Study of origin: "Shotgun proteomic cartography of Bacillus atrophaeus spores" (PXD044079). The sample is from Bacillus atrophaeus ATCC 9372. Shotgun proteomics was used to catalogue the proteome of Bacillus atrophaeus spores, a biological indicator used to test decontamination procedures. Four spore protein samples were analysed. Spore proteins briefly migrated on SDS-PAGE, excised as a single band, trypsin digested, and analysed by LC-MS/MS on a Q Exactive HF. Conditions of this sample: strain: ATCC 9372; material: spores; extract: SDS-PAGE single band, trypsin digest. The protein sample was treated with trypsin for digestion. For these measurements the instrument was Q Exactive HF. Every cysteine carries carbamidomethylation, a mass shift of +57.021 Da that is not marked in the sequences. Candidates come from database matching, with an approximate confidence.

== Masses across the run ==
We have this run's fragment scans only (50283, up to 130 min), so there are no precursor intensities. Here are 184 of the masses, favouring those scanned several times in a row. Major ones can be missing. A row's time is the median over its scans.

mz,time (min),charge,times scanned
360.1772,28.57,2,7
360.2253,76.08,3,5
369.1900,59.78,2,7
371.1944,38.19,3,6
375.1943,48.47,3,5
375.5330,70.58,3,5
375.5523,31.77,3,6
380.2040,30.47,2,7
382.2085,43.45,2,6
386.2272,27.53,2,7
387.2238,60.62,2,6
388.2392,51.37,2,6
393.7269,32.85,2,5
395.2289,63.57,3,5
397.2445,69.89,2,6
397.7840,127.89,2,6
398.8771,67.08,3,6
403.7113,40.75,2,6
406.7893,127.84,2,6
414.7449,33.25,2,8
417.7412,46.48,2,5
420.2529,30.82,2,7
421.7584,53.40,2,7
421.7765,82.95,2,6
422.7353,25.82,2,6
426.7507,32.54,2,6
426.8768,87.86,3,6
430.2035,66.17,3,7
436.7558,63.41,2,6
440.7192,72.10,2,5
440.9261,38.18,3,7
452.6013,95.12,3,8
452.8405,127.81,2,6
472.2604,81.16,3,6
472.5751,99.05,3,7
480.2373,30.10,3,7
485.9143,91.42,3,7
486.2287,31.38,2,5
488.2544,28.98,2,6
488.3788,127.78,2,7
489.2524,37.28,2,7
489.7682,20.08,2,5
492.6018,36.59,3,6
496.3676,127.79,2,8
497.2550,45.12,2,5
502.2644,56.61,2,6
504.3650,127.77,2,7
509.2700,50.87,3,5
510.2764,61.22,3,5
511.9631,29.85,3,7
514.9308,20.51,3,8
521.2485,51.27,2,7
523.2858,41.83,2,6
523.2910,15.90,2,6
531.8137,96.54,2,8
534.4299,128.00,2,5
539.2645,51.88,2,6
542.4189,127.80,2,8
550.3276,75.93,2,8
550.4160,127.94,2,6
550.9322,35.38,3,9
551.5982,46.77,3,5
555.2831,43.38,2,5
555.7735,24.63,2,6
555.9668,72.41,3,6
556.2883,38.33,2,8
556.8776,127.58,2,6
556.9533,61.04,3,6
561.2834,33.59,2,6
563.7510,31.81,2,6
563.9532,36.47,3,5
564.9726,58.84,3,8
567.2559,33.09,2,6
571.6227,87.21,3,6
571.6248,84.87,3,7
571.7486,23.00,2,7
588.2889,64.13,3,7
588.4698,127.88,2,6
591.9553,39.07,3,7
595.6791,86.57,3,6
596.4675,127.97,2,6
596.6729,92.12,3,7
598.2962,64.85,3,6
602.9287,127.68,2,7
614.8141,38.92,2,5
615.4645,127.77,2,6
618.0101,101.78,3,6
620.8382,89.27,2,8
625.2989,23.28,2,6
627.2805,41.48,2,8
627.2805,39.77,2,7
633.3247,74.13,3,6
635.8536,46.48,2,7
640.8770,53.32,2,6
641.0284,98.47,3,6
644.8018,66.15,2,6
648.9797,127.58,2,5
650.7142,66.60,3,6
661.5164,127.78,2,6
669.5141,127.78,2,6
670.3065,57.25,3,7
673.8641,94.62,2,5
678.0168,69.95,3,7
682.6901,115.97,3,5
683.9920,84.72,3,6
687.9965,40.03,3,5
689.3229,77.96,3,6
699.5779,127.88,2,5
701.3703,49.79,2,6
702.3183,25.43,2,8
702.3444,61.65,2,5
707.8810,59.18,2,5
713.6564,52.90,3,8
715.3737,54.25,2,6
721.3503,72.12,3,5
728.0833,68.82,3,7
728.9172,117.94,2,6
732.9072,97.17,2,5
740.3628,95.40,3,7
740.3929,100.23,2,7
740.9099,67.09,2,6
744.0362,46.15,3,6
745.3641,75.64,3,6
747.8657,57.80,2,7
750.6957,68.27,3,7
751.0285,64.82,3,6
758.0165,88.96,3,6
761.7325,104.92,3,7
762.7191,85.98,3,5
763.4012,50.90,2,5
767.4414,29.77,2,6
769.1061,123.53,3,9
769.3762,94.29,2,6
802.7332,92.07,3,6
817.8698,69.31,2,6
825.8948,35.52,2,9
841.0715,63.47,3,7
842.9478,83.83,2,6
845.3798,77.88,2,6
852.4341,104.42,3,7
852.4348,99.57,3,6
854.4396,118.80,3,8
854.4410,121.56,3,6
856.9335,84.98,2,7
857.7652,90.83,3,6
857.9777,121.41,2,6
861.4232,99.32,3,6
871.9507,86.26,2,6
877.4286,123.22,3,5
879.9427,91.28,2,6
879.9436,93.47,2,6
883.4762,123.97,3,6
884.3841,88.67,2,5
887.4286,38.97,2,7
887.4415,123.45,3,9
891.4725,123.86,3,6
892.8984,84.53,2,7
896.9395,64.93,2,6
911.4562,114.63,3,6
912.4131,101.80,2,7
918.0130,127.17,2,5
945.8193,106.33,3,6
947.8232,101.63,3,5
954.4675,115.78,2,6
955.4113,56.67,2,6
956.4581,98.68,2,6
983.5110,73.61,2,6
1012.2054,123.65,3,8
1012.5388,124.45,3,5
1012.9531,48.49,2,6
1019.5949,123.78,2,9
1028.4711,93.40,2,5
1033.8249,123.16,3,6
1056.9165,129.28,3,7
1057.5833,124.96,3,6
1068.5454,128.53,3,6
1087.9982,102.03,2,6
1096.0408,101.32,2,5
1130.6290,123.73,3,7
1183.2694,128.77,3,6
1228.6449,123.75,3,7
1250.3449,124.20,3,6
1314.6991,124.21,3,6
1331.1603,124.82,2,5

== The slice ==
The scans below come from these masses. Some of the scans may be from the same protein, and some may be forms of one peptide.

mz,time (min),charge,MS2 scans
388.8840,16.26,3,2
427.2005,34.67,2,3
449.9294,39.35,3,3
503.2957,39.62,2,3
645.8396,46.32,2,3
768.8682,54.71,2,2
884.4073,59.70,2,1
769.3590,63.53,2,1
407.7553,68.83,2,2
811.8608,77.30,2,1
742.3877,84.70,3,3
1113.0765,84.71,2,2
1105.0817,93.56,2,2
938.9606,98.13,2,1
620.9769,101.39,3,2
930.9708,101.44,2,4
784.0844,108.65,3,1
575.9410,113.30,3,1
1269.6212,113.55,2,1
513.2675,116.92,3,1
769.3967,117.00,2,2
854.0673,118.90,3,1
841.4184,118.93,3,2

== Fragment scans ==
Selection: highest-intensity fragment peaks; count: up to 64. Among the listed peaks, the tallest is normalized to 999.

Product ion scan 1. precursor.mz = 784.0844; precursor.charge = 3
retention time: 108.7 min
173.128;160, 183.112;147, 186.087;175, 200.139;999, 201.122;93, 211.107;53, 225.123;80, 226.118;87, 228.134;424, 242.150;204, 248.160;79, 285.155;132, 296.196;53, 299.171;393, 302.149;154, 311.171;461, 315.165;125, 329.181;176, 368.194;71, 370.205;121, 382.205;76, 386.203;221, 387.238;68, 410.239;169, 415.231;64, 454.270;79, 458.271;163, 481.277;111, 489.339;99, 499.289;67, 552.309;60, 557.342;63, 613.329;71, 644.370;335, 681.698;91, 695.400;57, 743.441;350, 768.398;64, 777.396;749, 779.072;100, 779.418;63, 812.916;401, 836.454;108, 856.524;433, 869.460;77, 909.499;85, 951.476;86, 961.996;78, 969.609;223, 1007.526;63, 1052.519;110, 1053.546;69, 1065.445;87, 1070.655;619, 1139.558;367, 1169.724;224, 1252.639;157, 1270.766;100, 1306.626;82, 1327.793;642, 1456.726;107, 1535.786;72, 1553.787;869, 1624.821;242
Putative peptide: NITVNAIAPGFISTDMTDKLTK (confident)
Interpreted peaks: 200.139 = a(2) | 1553.787 = y(14) | 777.396 = y(14)++ | 311.171 = b(3)-H2O | 228.134 = b(2) | 812.916 = y(15)++ | 1139.558 = y(10) | 1624.821 = y(15) | 386.203 = TVNA internal | 329.181 = b(3) | 186.087 = NA internal | 410.239 = b(4)-H2O | 173.128 = TV-CO internal | 1252.639 = y(11) | 302.149 = PGF internal | 183.112 = TV-H2O internal | 285.155 = VNA internal | 315.165 = TVN internal | 370.205 = NAIA internal | 1052.519 = y(9) | 836.454 = y(7) | 1456.726 = y(13) | 489.339 = y(4) | 201.122 = TV internal | 226.118 = APG internal | 951.476 = y(8) | 248.160 = y(2) | 961.996 = y(18)++ | 869.460 = y(16)++ | 1535.786 = y(14)-H2O | 613.329 = b(6) | 1053.546 = y(20)-NH3++ | 415.231 = PGFI internal | 768.398 = y(14)-H2O++ | 211.107 = b(2)-NH3
Probably co-isolated: LQGTVTLLVSVSPVR (2+, m/z 784.97): 242.150 = b(2) | 299.171 = b(3) | 458.271 = y(4) | 499.289 = b(5) | 557.342 = y(5) | 644.370 = y(6) | 743.441 = y(7) | 856.524 = y(8) | 969.609 = y(9) | 1070.655 = y(10) | 1169.724 = y(11) | 1270.766 = y(12) | 1327.793 = y(13)

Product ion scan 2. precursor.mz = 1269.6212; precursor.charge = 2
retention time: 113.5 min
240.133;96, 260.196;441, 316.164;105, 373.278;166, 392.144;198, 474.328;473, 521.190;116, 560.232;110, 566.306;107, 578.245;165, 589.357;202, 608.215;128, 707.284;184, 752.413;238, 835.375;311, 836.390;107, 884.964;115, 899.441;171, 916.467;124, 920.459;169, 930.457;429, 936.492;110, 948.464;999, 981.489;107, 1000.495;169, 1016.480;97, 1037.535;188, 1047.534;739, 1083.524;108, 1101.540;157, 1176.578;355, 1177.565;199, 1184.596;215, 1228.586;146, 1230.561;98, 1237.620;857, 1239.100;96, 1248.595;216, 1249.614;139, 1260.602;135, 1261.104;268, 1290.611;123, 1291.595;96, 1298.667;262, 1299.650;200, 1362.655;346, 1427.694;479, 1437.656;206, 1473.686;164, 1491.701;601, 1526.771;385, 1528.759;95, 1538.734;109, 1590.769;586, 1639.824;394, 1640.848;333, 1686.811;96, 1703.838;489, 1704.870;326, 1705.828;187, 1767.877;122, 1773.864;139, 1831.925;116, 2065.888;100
Putative peptide: VSFEDEKLVENFTTM(+15.99)YDTILK (confident)
Interpreted peaks: 948.464 = b(8) | 1237.620 = p-CH4SO++ | 1047.534 = b(9) | 1491.701 = y(12) | 1590.769 = y(13) | 1703.838 = y(14) | 1427.694 = y(12)-CH4SO | 474.328 = y(4) | 260.196 = y(2) | 930.457 = b(8)-H2O | 1526.771 = y(13)-CH4SO | 1176.578 = b(10) | 1362.655 = y(11) | 835.375 = b(7) | 1261.104 = p-NH3++ | 752.413 = y(6) | 1248.595 = y(10) | 1437.656 = b(12) | 589.357 = y(5) | 392.144 = FED internal | 707.284 = b(6) | 899.441 = y(7) | 1000.495 = y(8) | 373.278 = y(3) | 578.245 = b(5) | 1473.686 = y(12)-H2O | 1101.540 = y(9) | 1260.602 = p-H2O++ | 916.467 = y(15)++ | 1290.611 = b(11) | 1831.925 = y(15) | 936.492 = y(8)-CH4SO | 560.232 = b(5)-H2O | 1538.734 = b(13) | 1083.524 = y(9)-H2O | 316.164 = b(3)-H2O | 1686.811 = y(14)-NH3

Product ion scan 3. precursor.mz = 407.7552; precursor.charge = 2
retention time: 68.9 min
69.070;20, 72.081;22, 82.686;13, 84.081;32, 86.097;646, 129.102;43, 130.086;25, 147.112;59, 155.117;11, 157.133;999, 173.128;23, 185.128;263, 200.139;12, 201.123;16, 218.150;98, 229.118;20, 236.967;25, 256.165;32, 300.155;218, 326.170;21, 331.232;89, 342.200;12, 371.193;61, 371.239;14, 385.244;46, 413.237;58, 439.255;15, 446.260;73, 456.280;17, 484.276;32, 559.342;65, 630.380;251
Putative peptide: AIALDLAK (confident)
Interpreted peaks: 157.133 = a(2) | 86.097 = immonium L/I | 185.128 = b(2) | 630.380 = y(6) | 300.155 = ALD internal | 218.150 = y(2) | 331.232 = y(3) | 446.260 = y(4) | 559.342 = y(5) | 147.112 = y(1) | 413.237 = IALD internal | 129.102 = y(1)-H2O | 484.276 = b(5) | 256.165 = b(3) | 84.081 = immonium K-NH3 | 130.086 = y(1)-NH3 | 229.118 = LD internal | 456.280 = a(5) | 201.123 = y(2)-NH3 | 342.200 = LDL internal | 200.139 = y(2)-H2O

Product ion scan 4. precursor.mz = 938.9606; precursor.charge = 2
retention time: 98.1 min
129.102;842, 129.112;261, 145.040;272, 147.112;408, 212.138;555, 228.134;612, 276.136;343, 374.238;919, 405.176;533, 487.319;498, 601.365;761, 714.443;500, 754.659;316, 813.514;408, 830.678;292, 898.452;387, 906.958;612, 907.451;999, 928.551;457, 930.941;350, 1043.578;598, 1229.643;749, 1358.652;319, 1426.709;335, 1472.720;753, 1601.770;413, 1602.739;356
Putative peptide: M(+15.99)KENEWDDVININLK (confident)
Interpreted peaks: 374.238 = y(3) | 129.102 = y(1)-H2O | 601.365 = y(5) | 1472.720 = y(12) | 1229.643 = y(10) | 228.134 = IN internal | 906.958 = p-CH4SO++ | 1043.578 = y(9) | 212.138 = b(2)-CH4SO | 405.176 = b(3) | 714.443 = y(6) | 487.319 = y(4) | 928.551 = y(8) | 1601.770 = y(13) | 147.112 = y(1) | 813.514 = y(7) | 276.136 = b(2)

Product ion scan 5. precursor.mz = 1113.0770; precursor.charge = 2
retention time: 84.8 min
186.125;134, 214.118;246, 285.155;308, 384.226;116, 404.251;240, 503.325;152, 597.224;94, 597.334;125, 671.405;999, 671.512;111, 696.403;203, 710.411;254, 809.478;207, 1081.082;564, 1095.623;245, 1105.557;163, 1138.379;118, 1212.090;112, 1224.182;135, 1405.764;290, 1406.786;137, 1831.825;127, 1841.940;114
Putative peptide: NVAVTSTM(+15.99)GPGIKVDASTFSVK (tentative)
Interpreted peaks: 1081.082 = p-CH4SO++ | 285.155 = b(3) | 1405.764 = y(14) | 214.118 = b(2) | 186.125 = a(2) | 384.226 = b(4) | 1841.940 = y(18)

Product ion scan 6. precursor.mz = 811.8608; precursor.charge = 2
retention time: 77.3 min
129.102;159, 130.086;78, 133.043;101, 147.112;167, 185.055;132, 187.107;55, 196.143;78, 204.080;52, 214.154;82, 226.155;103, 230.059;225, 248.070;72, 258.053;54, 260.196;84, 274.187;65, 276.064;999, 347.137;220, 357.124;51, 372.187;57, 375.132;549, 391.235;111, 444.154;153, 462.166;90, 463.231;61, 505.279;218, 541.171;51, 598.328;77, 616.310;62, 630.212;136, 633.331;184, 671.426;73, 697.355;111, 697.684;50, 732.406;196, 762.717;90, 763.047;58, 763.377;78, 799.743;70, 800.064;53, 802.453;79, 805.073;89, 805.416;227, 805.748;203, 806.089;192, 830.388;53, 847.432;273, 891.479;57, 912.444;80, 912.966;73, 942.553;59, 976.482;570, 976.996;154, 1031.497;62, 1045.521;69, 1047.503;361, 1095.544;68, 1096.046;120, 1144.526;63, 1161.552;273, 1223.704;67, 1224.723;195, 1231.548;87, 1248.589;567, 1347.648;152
Putative peptide: CDVSNAEDVQNMIK (confident)
Interpreted peaks: 276.064 = b(2) | 976.482 = y(8) | 1248.589 = y(11) | 375.132 = b(3) | 1047.503 = y(9) | 1161.552 = y(10) | 847.432 = y(7) | 347.137 = a(3) | 505.279 = y(4) | 732.406 = y(6) | 633.331 = y(5) | 147.112 = y(1) | 129.102 = y(1)-H2O | 444.154 = b(4)-H2O | 1347.648 = y(12) | 630.212 = b(6)-NH3 | 391.235 = y(3) | 133.043 = a(1) | 462.166 = b(4) | 1231.548 = y(11)-NH3 | 260.196 = y(2) | 130.086 = y(1)-NH3 | 248.070 = a(2) | 1144.526 = y(10)-NH3 | 616.310 = y(5)-NH3 | 372.187 = VSNA internal | 187.107 = VS internal | 258.053 = b(2)-H2O | 357.124 = b(3)-H2O

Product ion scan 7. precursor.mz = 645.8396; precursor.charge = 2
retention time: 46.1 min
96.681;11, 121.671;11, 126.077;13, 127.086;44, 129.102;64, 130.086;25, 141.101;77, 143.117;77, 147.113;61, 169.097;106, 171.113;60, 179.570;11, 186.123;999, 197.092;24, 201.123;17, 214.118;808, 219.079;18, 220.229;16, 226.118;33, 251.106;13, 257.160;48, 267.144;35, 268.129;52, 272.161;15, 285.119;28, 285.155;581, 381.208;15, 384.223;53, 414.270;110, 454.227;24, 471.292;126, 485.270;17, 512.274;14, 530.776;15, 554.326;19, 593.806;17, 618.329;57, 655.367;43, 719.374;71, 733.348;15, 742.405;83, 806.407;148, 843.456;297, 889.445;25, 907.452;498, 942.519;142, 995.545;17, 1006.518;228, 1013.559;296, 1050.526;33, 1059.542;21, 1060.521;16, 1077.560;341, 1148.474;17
Putative peptide: NVAVTSTM(+15.99)GPGIK (confident)
Interpreted peaks: 186.123 = a(2) | 214.118 = b(2) | 285.155 = b(3) | 907.452 = y(9) | 1077.560 = y(11) | 843.456 = y(9)-CH4SO | 1013.559 = y(11)-CH4SO | 1006.518 = y(10) | 806.407 = y(8) | 942.519 = y(10)-CH4SO | 471.292 = y(5) | 414.270 = y(4) | 742.405 = y(8)-CH4SO | 143.117 = VA-CO internal | 719.374 = y(7) | 129.102 = y(1)-H2O | 147.113 = y(1) | 171.113 = VA internal | 618.329 = y(6) | 384.223 = b(4) | 268.129 = b(3)-NH3 | 257.160 = a(3) | 267.144 = b(3)-H2O | 130.086 = y(1)-NH3 | 889.445 = y(9)-H2O | 454.227 = y(9)++ | 197.092 = b(2)-NH3 | 1059.542 = y(11)-H2O | 554.326 = y(6)-CH4SO | 485.270 = b(5) | 201.123 = VT internal | 272.161 = AVT internal

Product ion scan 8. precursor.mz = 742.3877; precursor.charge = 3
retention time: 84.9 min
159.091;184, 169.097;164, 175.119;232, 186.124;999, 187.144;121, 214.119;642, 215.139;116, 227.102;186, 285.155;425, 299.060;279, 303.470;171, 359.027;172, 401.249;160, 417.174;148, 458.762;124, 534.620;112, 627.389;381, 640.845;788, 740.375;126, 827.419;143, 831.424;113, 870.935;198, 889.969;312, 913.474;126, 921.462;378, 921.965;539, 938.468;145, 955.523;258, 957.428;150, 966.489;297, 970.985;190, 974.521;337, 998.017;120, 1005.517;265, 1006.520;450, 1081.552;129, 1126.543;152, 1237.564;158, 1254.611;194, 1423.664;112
Relative to scan 7, the neutral mass is about 934.48 Da heavier. Recurring here: that scan's b(2) and b(3). Moved by the same mass, divided by the ion's charge: scan 7's y(9)++ to 921.462 (y(18)++ here).
Putative peptide: NVAVTSTM(+15.99)GPGIKVDASTFSVK (tentative)
Interpreted peaks: 186.124 = a(2) | 214.119 = b(2) | 921.965 = y(18)++ isotope | 1006.520 = y(20)++ | 285.155 = b(3) | 921.462 = y(18)++ | 974.521 = y(20)-CH4SO++ | 870.935 = y(17)++ | 970.985 = y(19)++ | 1126.543 = b(12)-H2O | 957.428 = b(10)-NH3 | 938.468 = b(19)-NH3++ | 827.419 = y(16)++ | 998.017 = y(20)-NH3++

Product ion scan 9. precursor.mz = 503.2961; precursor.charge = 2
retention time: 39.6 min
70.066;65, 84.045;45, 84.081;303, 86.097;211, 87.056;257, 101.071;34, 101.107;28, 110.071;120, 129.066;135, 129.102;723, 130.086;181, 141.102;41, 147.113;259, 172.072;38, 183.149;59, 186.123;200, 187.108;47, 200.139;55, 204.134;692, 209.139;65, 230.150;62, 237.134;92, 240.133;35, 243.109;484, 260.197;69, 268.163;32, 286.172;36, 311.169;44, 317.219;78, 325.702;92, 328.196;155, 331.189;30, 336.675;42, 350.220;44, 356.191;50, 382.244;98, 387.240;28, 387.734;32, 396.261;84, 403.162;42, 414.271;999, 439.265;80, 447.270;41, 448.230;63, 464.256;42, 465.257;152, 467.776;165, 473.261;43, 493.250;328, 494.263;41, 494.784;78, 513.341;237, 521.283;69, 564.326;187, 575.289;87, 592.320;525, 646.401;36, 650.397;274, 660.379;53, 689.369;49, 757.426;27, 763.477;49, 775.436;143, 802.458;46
Putative peptide: AGNIHVPIGK (confident)
Interpreted peaks: 414.271 = y(4) | 129.102 = y(1)-H2O | 204.134 = y(2) | 592.320 = b(6) | 243.109 = b(3) | 493.250 = b(5) | 84.081 = immonium K-NH3 | 650.397 = y(6) | 147.113 = y(1) | 87.056 = immonium N | 513.341 = y(5) | 86.097 = immonium L/I | 186.123 = y(2)-H2O | 564.326 = a(6) | 130.086 = y(1)-NH3 | 467.776 = y(9)++ | 328.196 = a(4) | 465.257 = a(5) | 129.066 = b(2) | 110.071 = immonium H | 382.244 = y(7)++ | 325.702 = y(6)++ | 237.134 = HV internal | 575.289 = b(6)-NH3 | 396.261 = y(4)-H2O | 439.265 = y(8)++ | 317.219 = y(3) | 494.784 = p-NH3++ | 70.066 = immonium P | 209.139 = HV-CO internal | 356.191 = b(4) | 689.369 = b(7) | 763.477 = y(7) | 187.108 = y(2)-NH3 | 802.458 = b(8) | 350.220 = IHV internal | 336.675 = b(7)-NH3++ | 447.270 = IHVP internal | 172.072 = GN internal | 101.071 = a(2) | 268.163 = PIG internal | 101.107 = immonium K

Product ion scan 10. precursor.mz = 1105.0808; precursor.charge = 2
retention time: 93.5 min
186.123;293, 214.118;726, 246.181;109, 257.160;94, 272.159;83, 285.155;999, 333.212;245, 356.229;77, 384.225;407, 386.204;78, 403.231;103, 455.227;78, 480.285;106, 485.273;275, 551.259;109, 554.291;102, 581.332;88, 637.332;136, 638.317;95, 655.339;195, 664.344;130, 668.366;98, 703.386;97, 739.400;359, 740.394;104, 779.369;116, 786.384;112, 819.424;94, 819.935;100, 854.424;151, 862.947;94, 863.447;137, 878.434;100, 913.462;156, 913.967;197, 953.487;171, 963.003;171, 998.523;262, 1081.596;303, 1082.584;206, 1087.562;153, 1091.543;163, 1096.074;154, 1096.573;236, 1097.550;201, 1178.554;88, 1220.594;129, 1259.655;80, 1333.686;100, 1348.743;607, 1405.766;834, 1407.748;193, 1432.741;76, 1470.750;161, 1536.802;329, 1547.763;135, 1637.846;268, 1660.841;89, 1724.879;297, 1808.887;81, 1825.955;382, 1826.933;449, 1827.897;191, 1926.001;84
Compared with scan 7, this peptide measures about 918.48 Da heavier. Shared peaks include that scan's b(2), b(3), b(4) and b(5). Shifted by that mass, divided by the ion's charge: that scan's y(6) to 1536.802 (y(15) here), y(7) to 1637.846 (y(16) here), y(8) to 1724.879 (y(17) here), y(9) to 1825.955 (y(18) here), y(9)++ to 913.462 (y(18)++ here).
Putative peptide: NVAVTSTMGPGIKVDASTFSVK (confident)
Interpreted peaks: 285.155 = b(3) | 1405.766 = y(14) | 214.118 = b(2) | 1348.743 = y(13) | 384.225 = b(4) | 1825.955 = y(18) | 739.400 = y(7) | 1536.802 = y(15) | 1081.596 = y(10) | 1724.879 = y(17) | 186.123 = a(2) | 485.273 = b(5) | 1637.846 = y(16) | 998.523 = y(20)++ | 333.212 = y(3) | 1096.573 = p-NH3++ | 913.967 = y(18)++ isotope | 655.339 = b(7)-H2O | 953.487 = y(9) | 963.003 = y(19)++ | 1470.750 = b(15) | 913.462 = y(18)++ | 1096.074 = p-H2O++ | 854.424 = y(8) | 863.447 = y(17)++ isotope | 786.384 = b(8)-H2O | 246.181 = y(2) | 480.285 = y(4) | 554.291 = b(6)-H2O | 668.366 = y(6) | 703.386 = y(14)++ | 819.424 = y(16)++ | 257.160 = a(3) | 862.947 = y(17)++ | 581.332 = y(5) | 272.159 = AVT internal | 1808.887 = y(18)-NH3 | 356.229 = a(4)
Probably co-isolated: LGEHNIDVLEGNEQFINAAK (2+, m/z 1106.05): 403.231 = y(4) | 551.259 = b(5) | 664.344 = b(6) | 779.369 = b(7) | 878.434 = b(8) | 1091.543 = y(10) | 1220.594 = y(11) | 1432.741 = y(13) | 1547.763 = y(14) | 1660.841 = y(15)

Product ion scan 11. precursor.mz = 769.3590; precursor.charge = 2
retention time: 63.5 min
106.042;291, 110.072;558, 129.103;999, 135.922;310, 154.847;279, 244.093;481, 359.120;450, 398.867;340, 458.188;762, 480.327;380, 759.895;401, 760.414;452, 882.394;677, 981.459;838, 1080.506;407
Putative peptide: N(+0.98)GADVVVNYSGNEAK (fairly confident)
Interpreted peaks: 129.103 = y(1)-H2O | 981.459 = y(9) | 458.188 = b(5) | 882.394 = y(8) | 244.093 = b(3) | 359.120 = b(4)

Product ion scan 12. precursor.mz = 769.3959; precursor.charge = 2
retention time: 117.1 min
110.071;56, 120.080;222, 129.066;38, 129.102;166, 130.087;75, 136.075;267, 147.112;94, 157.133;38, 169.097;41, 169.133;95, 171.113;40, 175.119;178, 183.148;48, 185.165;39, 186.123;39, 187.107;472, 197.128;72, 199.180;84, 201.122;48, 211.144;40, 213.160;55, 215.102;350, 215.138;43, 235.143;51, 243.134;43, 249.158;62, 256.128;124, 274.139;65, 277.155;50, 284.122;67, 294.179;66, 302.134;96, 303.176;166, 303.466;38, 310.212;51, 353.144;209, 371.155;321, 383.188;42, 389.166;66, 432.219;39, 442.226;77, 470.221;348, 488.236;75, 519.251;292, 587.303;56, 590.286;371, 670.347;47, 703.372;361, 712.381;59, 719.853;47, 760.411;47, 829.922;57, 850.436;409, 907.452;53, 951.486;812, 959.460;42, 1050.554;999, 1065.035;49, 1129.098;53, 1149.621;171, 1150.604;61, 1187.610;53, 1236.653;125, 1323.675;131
Putative peptide: DVSSVVTFLASEGAR (confident)
Interpreted peaks: 1050.554 = y(10) | 951.486 = y(9) | 187.107 = a(2) | 850.436 = y(8) | 590.286 = y(6) | 703.372 = y(7) | 215.102 = b(2) | 470.221 = b(5)-H2O | 371.155 = b(4)-H2O | 519.251 = y(5) | 120.080 = immonium F | 175.119 = y(1) | 1149.621 = y(11) | 303.176 = y(3) | 1323.675 = y(13) | 1236.653 = y(12) | 302.134 = b(3) | 488.236 = b(5) | 284.122 = b(3)-H2O | 389.166 = b(4) | 274.139 = a(3) | 587.303 = b(6) | 201.122 = VT internal | 670.347 = b(7)-H2O | 432.219 = y(4) | 129.066 = GA internal

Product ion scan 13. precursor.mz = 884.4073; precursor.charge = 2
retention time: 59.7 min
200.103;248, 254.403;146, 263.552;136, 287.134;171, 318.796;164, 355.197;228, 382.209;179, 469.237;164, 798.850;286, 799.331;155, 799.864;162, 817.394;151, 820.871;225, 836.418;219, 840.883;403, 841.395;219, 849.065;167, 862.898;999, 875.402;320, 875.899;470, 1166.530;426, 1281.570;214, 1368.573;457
Putative peptide: QASISDGGSETAASEMVK (fairly confident)
Interpreted peaks: 875.899 = p-NH3++ | 1368.573 = y(14) | 1166.530 = y(12) | 875.402 = p-H2O++ | 200.103 = b(2) | 836.418 = y(8) | 1281.570 = y(13) | 382.209 = b(4)-H2O | 287.134 = b(3) | 469.237 = b(5)-H2O

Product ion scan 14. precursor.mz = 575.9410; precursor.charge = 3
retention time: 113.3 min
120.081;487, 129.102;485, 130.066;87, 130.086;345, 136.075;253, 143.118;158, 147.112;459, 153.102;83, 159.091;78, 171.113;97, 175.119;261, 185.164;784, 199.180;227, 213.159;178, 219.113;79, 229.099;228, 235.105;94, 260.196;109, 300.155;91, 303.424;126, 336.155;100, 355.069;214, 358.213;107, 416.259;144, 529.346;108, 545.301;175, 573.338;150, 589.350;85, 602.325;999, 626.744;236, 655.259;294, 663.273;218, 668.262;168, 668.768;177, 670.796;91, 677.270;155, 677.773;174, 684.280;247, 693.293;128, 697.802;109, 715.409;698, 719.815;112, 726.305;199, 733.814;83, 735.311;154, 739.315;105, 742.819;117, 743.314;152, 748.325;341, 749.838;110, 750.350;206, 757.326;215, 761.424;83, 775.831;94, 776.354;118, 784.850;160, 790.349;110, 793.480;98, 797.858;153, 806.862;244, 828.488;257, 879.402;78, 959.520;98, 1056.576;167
Putative peptide: LVENFTTMYDTILK and a calcium ion in place of two protons (+37.947 Da), position not fixed by the fragments (tentative)
Interpreted peaks: 185.164 = a(2) | 120.081 = immonium F | 129.102 = y(1)-H2O | 147.112 = y(1) | 130.086 = y(1)-NH3 | 748.325 = y(12)-H2O++ | 136.075 = immonium Y | 806.862 = y(13)++ | 757.326 = y(12)++ | 213.159 = b(2) | 797.858 = y(13)-H2O++ | 260.196 = y(2) | 589.350 = y(5)

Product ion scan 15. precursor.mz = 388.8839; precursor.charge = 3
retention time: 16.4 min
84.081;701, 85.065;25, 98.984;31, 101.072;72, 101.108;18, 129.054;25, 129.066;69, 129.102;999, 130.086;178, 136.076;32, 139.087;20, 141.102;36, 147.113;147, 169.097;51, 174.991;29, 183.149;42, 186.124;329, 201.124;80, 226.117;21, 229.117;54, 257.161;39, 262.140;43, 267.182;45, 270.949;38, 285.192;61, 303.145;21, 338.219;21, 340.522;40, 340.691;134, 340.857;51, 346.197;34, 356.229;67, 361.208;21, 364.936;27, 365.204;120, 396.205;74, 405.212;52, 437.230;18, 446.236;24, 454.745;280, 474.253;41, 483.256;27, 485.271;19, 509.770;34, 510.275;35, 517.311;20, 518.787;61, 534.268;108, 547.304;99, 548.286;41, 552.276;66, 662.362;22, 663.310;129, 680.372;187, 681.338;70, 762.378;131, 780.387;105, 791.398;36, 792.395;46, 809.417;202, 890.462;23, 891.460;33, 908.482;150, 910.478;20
Putative peptide: AGKVEYRVDK (confident)
Interpreted peaks: 129.102 = y(1)-H2O | 84.081 = immonium K-NH3 | 454.745 = y(7)++ | 809.417 = y(6) | 680.372 = y(5) | 130.086 = y(1)-NH3 | 908.482 = y(7) | 147.113 = y(1) | 340.691 = y(5)++ | 365.204 = y(9)+++ | 534.268 = YRVD internal | 547.304 = y(9)++ | 396.205 = y(6)-H2O++ | 101.072 = a(2) | 129.066 = b(2) | 356.229 = b(4) | 285.192 = GKV internal | 405.212 = y(6)++ | 792.395 = y(6)-NH3 | 262.140 = y(2) | 548.286 = VEYR internal | 257.161 = b(3) | 791.398 = y(6)-H2O | 510.275 = y(8)-NH3++ | 346.197 = y(8)+++ | 509.770 = b(9)++ | 891.460 = y(7)-NH3 | 136.076 = immonium Y | 446.236 = y(7)-NH3++ | 662.362 = y(5)-H2O | 338.219 = b(4)-H2O | 361.208 = y(3) | 517.311 = y(4) | 485.271 = b(5) | 101.108 = immonium K

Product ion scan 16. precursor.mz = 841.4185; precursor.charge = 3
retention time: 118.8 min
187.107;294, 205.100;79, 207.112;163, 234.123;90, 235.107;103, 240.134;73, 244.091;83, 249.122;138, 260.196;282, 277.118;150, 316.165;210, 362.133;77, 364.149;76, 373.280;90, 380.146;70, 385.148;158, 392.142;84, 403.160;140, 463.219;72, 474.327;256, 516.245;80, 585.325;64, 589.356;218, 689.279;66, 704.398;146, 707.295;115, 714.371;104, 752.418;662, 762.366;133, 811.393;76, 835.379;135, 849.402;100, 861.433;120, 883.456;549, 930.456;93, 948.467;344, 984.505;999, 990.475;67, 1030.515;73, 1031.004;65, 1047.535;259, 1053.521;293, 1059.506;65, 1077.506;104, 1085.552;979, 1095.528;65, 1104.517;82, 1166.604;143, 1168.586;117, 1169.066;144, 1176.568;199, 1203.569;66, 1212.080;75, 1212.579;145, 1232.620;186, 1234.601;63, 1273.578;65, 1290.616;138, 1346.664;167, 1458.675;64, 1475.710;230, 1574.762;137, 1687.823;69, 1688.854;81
Relative to scan 2, this peptide measures about 15.99 Da lighter. The peaks in common include that scan's b(9), b(10), b(11), y(2), y(3), y(4), y(5) and y(6). Shifted by that mass: scan 2's y(7) to 883.456, y(8) to 984.505, y(9) to 1085.552, y(10) to 1232.620, y(11) to 1346.664.
Putative peptide: VSFEDEKLVENFTTMYDTILK (confident)
Interpreted peaks: 984.505 = y(8) | 1085.552 = y(9) | 752.418 = y(6) | 883.456 = y(7) | 948.467 = b(8) | 187.107 = b(2) | 260.196 = y(2) | 1047.535 = b(9) | 474.327 = y(4) | 1475.710 = y(12) | 589.356 = y(5) | 316.165 = b(3)-H2O | 1176.568 = b(10) | 1232.620 = y(10) | 1346.664 = y(11) | 207.112 = SF-CO internal | 277.118 = FE internal | 1212.579 = y(20)++ isotope | 249.122 = FT internal | 1290.616 = b(11) | 1574.762 = y(13) | 835.379 = b(7) | 707.295 = b(6) | 235.107 = SF internal | 930.456 = b(8)-H2O | 373.280 = y(3) | 392.142 = FED internal | 244.091 = EN internal | 362.133 = YDT-H2O internal | 811.393 = b(14)-H2O++ | 364.149 = SFE internal | 1212.080 = y(20)++ | 1030.515 = y(17)++ | 463.219 = b(4) | 380.146 = YDT internal | 689.279 = b(6)-H2O | 1203.569 = y(20)-NH3++ | 1273.578 = b(11)-NH3 | 1458.675 = y(12)-NH3

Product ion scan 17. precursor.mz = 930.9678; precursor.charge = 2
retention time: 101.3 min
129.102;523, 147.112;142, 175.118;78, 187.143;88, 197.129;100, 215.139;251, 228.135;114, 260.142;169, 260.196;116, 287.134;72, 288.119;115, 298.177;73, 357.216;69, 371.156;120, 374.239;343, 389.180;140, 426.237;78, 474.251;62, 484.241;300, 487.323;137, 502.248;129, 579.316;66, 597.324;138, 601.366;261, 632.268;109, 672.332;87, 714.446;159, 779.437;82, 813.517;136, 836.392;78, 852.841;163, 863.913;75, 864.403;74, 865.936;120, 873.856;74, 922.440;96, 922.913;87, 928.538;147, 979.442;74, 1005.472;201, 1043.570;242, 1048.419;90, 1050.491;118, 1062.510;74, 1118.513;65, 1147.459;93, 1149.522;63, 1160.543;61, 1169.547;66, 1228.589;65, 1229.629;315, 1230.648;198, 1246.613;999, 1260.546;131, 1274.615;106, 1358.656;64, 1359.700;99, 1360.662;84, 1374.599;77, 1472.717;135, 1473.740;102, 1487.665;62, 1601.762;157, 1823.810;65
Compared with scan 4, this peptide measures about 15.99 Da lighter. Shared peaks include scan 4's y(5), y(6), y(7), y(8), y(9), y(10), y(12) and y(13). Shifted by that mass: scan 4's b(2) to 260.142, b(3) to 389.180.
Putative peptide: MKENEWDDVININLK (fairly confident)
Interpreted peaks: 129.102 = y(1)-H2O | 374.239 = y(3) | 1229.629 = y(10) | 601.366 = y(5) | 1043.570 = y(9) | 260.142 = b(2) | 714.446 = y(6) | 1601.762 = y(13) | 928.538 = y(8) | 147.112 = y(1) | 389.180 = b(3) | 487.323 = y(4) | 813.517 = y(7) | 1472.717 = y(12) | 1260.546 = b(10) | 260.196 = y(2) | 632.268 = b(5) | 922.440 = p-NH3++ | 1147.459 = b(9) | 1048.419 = b(8) | 1374.599 = b(11) | 357.216 = y(3)-NH3 | 1487.665 = b(12)

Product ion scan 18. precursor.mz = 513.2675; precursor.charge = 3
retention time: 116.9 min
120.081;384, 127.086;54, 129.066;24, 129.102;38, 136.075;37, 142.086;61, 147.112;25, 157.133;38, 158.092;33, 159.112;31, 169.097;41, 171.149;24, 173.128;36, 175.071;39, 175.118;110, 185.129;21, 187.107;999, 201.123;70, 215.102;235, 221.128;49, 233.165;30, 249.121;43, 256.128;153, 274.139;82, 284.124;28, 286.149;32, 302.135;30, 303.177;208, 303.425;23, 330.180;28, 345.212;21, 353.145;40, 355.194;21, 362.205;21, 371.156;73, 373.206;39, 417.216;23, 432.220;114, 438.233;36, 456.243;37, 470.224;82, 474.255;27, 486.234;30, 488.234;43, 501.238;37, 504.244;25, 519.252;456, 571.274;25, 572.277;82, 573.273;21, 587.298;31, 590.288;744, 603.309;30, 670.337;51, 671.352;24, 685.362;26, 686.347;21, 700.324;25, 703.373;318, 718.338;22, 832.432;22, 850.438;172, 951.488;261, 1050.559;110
The same neutral mass as scan 12, in a different charge state and at about the same time. Recurring here: that scan's y(3), y(4), y(5), y(6), y(7), y(8), y(9) and y(10).
Putative peptide: DVSSVVTFLASEGAR (confident)
Interpreted peaks: 187.107 = a(2) | 590.288 = y(6) | 519.252 = y(5) | 120.081 = immonium F | 703.373 = y(7) | 951.488 = y(9) | 215.102 = b(2) | 303.177 = y(3) | 850.438 = y(8) | 432.220 = y(4) | 1050.559 = y(10) | 175.118 = y(1) | 274.139 = a(3) | 572.277 = y(6)-H2O | 470.224 = b(5)-H2O | 371.156 = b(4)-H2O | 201.123 = VT internal | 670.337 = b(7)-H2O | 221.128 = TF-CO internal | 249.121 = TF internal | 488.234 = b(5) | 175.071 = SS internal | 373.206 = VSSV internal | 157.133 = LA-CO internal | 501.238 = y(5)-H2O | 173.128 = VT-CO internal | 158.092 = y(1)-NH3 | 286.149 = y(3)-NH3 | 587.298 = b(6) | 302.135 = b(3) | 284.124 = b(3)-H2O | 685.362 = y(7)-H2O | 129.066 = GA internal | 832.432 = y(8)-H2O | 185.129 = LA internal | 362.205 = TFL internal | 686.347 = y(7)-NH3

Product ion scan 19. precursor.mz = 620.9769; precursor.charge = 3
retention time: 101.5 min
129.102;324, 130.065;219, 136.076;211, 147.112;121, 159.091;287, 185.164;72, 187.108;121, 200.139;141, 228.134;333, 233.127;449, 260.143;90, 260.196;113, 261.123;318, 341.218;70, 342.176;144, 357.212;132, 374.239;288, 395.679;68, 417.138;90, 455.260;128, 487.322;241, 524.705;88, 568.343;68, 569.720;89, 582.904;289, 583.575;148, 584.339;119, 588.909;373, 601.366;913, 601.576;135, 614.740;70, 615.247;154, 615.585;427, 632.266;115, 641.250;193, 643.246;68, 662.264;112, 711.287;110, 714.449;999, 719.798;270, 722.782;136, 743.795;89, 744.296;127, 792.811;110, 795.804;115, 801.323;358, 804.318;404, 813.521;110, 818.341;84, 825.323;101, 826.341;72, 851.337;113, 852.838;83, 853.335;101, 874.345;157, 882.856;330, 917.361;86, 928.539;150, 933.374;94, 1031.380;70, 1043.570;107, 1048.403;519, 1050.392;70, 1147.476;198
Same neutral mass as scan 17, in a different charge state and at about the same time. Recurring here: that scan's y(2), y(3), y(4), y(5), y(6), y(7), y(8) and y(9).
Putative peptide: MKENEWDDVININLK (confident)
Interpreted peaks: 714.449 = y(6) | 601.366 = y(5) | 1048.403 = b(8) | 801.323 = b(6)-NH3 | 228.134 = IN internal | 129.102 = y(1)-H2O | 374.239 = y(3) | 159.091 = immonium W | 487.322 = y(4) | 1147.476 = b(9) | 615.247 = b(5)-NH3 | 928.539 = y(8) | 342.176 = NIN internal | 200.139 = IN-CO internal | 357.212 = y(3)-NH3 | 455.260 = ININ internal | 147.112 = y(1) | 584.339 = y(5)-NH3 | 632.266 = b(5) | 260.196 = y(2) | 813.521 = y(7) | 1043.570 = y(9) | 933.374 = b(7) | 417.138 = WDD internal | 260.143 = b(2) | 524.705 = b(8)++ | 818.341 = b(6) | 1031.380 = b(8)-NH3 | 341.218 = INI internal

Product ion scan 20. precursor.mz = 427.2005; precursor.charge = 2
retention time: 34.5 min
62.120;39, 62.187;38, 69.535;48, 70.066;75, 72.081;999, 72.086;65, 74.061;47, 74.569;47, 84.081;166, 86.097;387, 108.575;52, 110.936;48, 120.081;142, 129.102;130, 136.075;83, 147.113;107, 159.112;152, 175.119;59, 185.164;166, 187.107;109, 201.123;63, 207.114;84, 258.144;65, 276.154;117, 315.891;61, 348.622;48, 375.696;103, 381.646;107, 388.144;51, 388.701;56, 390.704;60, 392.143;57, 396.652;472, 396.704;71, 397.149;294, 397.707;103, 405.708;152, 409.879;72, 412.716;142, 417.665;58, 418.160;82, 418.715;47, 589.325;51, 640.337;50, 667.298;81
Putative peptide: VSFEDEK (fairly confident)
Interpreted peaks: 72.081 = immonium V | 84.081 = immonium K-NH3 | 159.112 = a(2) | 120.081 = immonium F | 129.102 = y(1)-H2O | 276.154 = y(2) | 187.107 = b(2) | 147.113 = y(1) | 667.298 = y(5) | 258.144 = y(2)-H2O | 392.143 = FED internal

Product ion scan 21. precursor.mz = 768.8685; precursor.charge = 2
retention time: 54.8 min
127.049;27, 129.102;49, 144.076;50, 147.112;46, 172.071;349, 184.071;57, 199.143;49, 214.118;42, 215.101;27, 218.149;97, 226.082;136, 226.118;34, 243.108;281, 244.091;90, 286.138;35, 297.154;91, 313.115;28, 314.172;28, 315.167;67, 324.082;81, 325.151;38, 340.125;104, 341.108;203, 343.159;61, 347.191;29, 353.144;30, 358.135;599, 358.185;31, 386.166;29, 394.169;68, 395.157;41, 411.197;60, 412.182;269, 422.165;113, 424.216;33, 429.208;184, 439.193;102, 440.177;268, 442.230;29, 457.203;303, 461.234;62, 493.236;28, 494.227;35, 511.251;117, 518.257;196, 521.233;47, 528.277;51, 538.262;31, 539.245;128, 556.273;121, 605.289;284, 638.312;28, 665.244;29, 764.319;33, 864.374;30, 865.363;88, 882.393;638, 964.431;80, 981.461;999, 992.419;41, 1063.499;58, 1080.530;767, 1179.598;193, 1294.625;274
Against scan 11, this peptide measures about 0.98 Da lighter. Shared peaks include that scan's y(8) and y(9). Moved by the same mass: scan 11's b(3) to 243.108, b(4) to 358.135, b(5) to 457.203.
Putative peptide: NGADVVVNYSGNEAK (confident)
Interpreted peaks: 981.461 = y(9) | 1080.530 = y(10) | 882.393 = y(8) | 358.135 = b(4) | 172.071 = b(2) | 457.203 = b(5) | 605.289 = y(6) | 243.108 = b(3) | 1294.625 = y(12) | 440.177 = b(5)-NH3 | 341.108 = b(4)-NH3 | 518.257 = y(5) | 1179.598 = y(11) | 429.208 = a(5) | 226.082 = b(3)-NH3 | 539.245 = b(6)-NH3 | 556.273 = b(6) | 422.165 = NYSG internal | 340.125 = b(4)-H2O | 439.193 = b(5)-H2O | 218.149 = y(2) | 244.091 = NE internal | 865.363 = y(8)-NH3 | 964.431 = y(9)-NH3 | 461.234 = y(4) | 343.159 = GADV internal | 1063.499 = y(10)-NH3 | 528.277 = a(6) | 144.076 = a(2) | 129.102 = y(1)-H2O | 199.143 = VV internal | 147.112 = y(1) | 214.118 = VN internal | 286.138 = ADV internal | 538.262 = b(6)-H2O | 347.191 = y(3) | 638.312 = b(7)-NH3 | 314.172 = DVV internal | 215.101 = DV internal

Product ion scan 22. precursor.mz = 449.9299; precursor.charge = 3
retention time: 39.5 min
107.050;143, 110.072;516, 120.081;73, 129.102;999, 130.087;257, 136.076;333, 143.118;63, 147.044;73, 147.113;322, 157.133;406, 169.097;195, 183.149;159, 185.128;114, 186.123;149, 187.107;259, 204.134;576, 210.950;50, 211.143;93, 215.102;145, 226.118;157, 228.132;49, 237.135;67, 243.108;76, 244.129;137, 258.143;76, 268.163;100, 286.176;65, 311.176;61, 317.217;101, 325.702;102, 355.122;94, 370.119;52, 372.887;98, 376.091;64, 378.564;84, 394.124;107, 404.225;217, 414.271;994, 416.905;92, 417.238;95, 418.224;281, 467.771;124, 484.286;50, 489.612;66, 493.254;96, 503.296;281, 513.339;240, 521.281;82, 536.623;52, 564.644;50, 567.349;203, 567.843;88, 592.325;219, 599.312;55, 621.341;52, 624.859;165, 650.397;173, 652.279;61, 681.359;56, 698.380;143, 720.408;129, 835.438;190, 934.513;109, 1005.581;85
Relative to scan 9, this peptide measures about 342.19 Da heavier. Shared peaks include scan 9's y(1), y(2), y(3), y(4), y(5), y(6), y(6)++ and y(9)++. Shifted by that mass: that scan's b(4) to 698.380 (b(7) here), b(5) to 835.438 (b(8) here), b(6) to 934.513 (b(9) here).
Putative peptide: VDKAGNIHVPIGK (confident)
Interpreted peaks: 129.102 = y(1)-H2O | 414.271 = y(4) | 204.134 = y(2) | 110.072 = immonium H | 147.113 = y(1) | 418.224 = b(8)++ | 503.296 = y(10)++ | 187.107 = a(2) | 130.087 = y(1)-NH3 | 513.339 = y(5) | 592.325 = b(12)-H2O++ | 567.349 = y(11)++ | 835.438 = b(8) | 650.397 = y(6) | 624.859 = y(12)++ | 183.149 = PI-CO internal | 186.123 = y(2)-H2O | 215.102 = b(2) | 698.380 = b(7) | 244.129 = DK internal | 467.771 = y(9)++ | 934.513 = b(9) | 325.702 = y(6)++ | 317.217 = y(3) | 268.163 = PIG internal | 417.238 = y(12)+++ isotope | 211.143 = PI internal | 416.905 = y(12)+++ | 1005.581 = y(10) | 378.564 = y(11)+++ | 243.108 = AGN internal | 237.135 = HV internal | 681.359 = b(7)-NH3 | 228.132 = NI internal

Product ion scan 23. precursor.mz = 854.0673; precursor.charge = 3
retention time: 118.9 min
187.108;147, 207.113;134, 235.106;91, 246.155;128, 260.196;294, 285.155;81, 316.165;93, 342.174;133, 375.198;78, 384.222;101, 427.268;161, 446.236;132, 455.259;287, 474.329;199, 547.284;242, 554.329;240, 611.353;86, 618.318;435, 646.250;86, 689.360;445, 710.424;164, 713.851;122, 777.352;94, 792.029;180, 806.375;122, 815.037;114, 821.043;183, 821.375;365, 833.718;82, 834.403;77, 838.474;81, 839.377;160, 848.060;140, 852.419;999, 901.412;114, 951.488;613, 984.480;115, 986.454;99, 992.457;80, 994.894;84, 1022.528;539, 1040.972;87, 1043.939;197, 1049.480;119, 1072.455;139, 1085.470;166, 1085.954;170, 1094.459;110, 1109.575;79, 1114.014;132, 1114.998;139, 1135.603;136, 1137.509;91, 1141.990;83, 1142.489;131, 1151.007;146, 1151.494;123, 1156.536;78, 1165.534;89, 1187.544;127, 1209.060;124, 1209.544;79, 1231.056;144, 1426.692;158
Putative peptide: VSFEDEKLVENFTTMYDTILK with a calcium ion in place of two protons (+37.947 Da); the site is not settled (tentative)
Interpreted peaks: 821.375 = y(20)+++ isotope | 260.196 = y(2) | 474.329 = y(4) | 1043.939 = b(17)++ | 821.043 = y(20)+++ | 792.029 = y(19)+++ | 1085.954 = b(18)-NH3++ | 839.377 = b(14)++ | 187.108 = b(2) | 1151.007 = b(19)++ | 1231.056 = y(20)++ | 848.060 = p-H2O+++ | 1114.014 = y(18)++ | 1142.489 = b(19)-NH3++ | 1187.544 = y(19)++ | 1049.480 = y(17)++ | 1094.459 = b(18)++ | 316.165 = b(3)-H2O | 1040.972 = y(17)-NH3++ | 1141.990 = b(19)-H2O++

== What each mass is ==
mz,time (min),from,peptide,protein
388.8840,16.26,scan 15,AGKVEYRVDK,rplA
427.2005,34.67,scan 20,VSFEDEK,rplA
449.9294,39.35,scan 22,VDKAGNIHVPIGK,rplA
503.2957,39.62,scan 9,AGNIHVPIGK,rplA
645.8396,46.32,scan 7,NVAVTSTM(+15.99)GPGIK,rplA
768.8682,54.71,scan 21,NGADVVVNYSGNEAK,3-oxoacyl-[acyl-carrier-protein] reductase (A0ABN3Z7Z1)
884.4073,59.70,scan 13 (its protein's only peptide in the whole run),QASISDGGSETAASEMVK,Metalloregulation DNA-binding stress protein (A0ABN3ZFH4) (rests on one peptide)
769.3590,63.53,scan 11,N(+0.98)GADVVVNYSGNEAK,3-oxoacyl-[acyl-carrier-protein] reductase (A0ABN3Z7Z1)
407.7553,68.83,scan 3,AIALDLAK,3-oxoacyl-[acyl-carrier-protein] reductase (A0ABN3Z7Z1)
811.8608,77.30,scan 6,CDVSNAEDVQNMIK,3-oxoacyl-[acyl-carrier-protein] reductase (A0ABN3Z7Z1)
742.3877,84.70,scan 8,NVAVTSTM(+15.99)GPGIKVDASTFSVK (uncertain),"rplA, if the peptide is right"
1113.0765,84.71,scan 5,NVAVTSTM(+15.99)GPGIKVDASTFSVK (uncertain),"rplA, if the peptide is right"
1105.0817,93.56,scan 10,NVAVTSTMGPGIKVDASTFSVK,rplA
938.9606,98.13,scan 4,M(+15.99)KENEWDDVININLK,3-oxoacyl-[acyl-carrier-protein] reductase (A0ABN3Z7Z1)
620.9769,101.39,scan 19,MKENEWDDVININLK,3-oxoacyl-[acyl-carrier-protein] reductase (A0ABN3Z7Z1)
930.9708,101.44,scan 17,MKENEWDDVININLK,3-oxoacyl-[acyl-carrier-protein] reductase (A0ABN3Z7Z1)
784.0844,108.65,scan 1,NITVNAIAPGFISTDMTDKLTK,3-oxoacyl-[acyl-carrier-protein] reductase (A0ABN3Z7Z1)
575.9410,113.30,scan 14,"LVENFTTMYDTILK, carrying a calcium ion in place of two protons (+37.947 Da) at an undetermined site (only a guess)","rplA, if the peptide is right"
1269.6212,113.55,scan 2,VSFEDEKLVENFTTM(+15.99)YDTILK,rplA
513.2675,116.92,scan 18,DVSSVVTFLASEGAR,3-oxoacyl-[acyl-carrier-protein] reductase (A0ABN3Z7Z1)
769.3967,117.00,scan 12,DVSSVVTFLASEGAR,3-oxoacyl-[acyl-carrier-protein] reductase (A0ABN3Z7Z1)
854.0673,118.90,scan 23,"VSFEDEKLVENFTTMYDTILK, carrying a calcium ion in place of two protons (+37.947 Da) at an undetermined site (only a guess)","rplA, if the peptide is right"
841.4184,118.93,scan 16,VSFEDEKLVENFTTMYDTILK,rplA

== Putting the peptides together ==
- Scans 1, 3, 4, 6, 11, 12, 17, 18, 19 and 21: 6 peptides of 3-oxoacyl-[acyl-carrier-protein] reductase (BATR1942_05750, A0ABN3Z7Z1). These scans cover residues 19-41, 61-74, 101-115, 176-197 and 217-231 of its 246 residues.
- Scans 2, 7, 9, 10, 15, 16, 20 and 22: 7 peptides of Large ribosomal subunit protein uL1 (rplA, A0ABM5M3P5). These scans cover residues 158-198 and 211-232 of its 232 residues. Scans 5, 8, 14 and 23 may belong here too.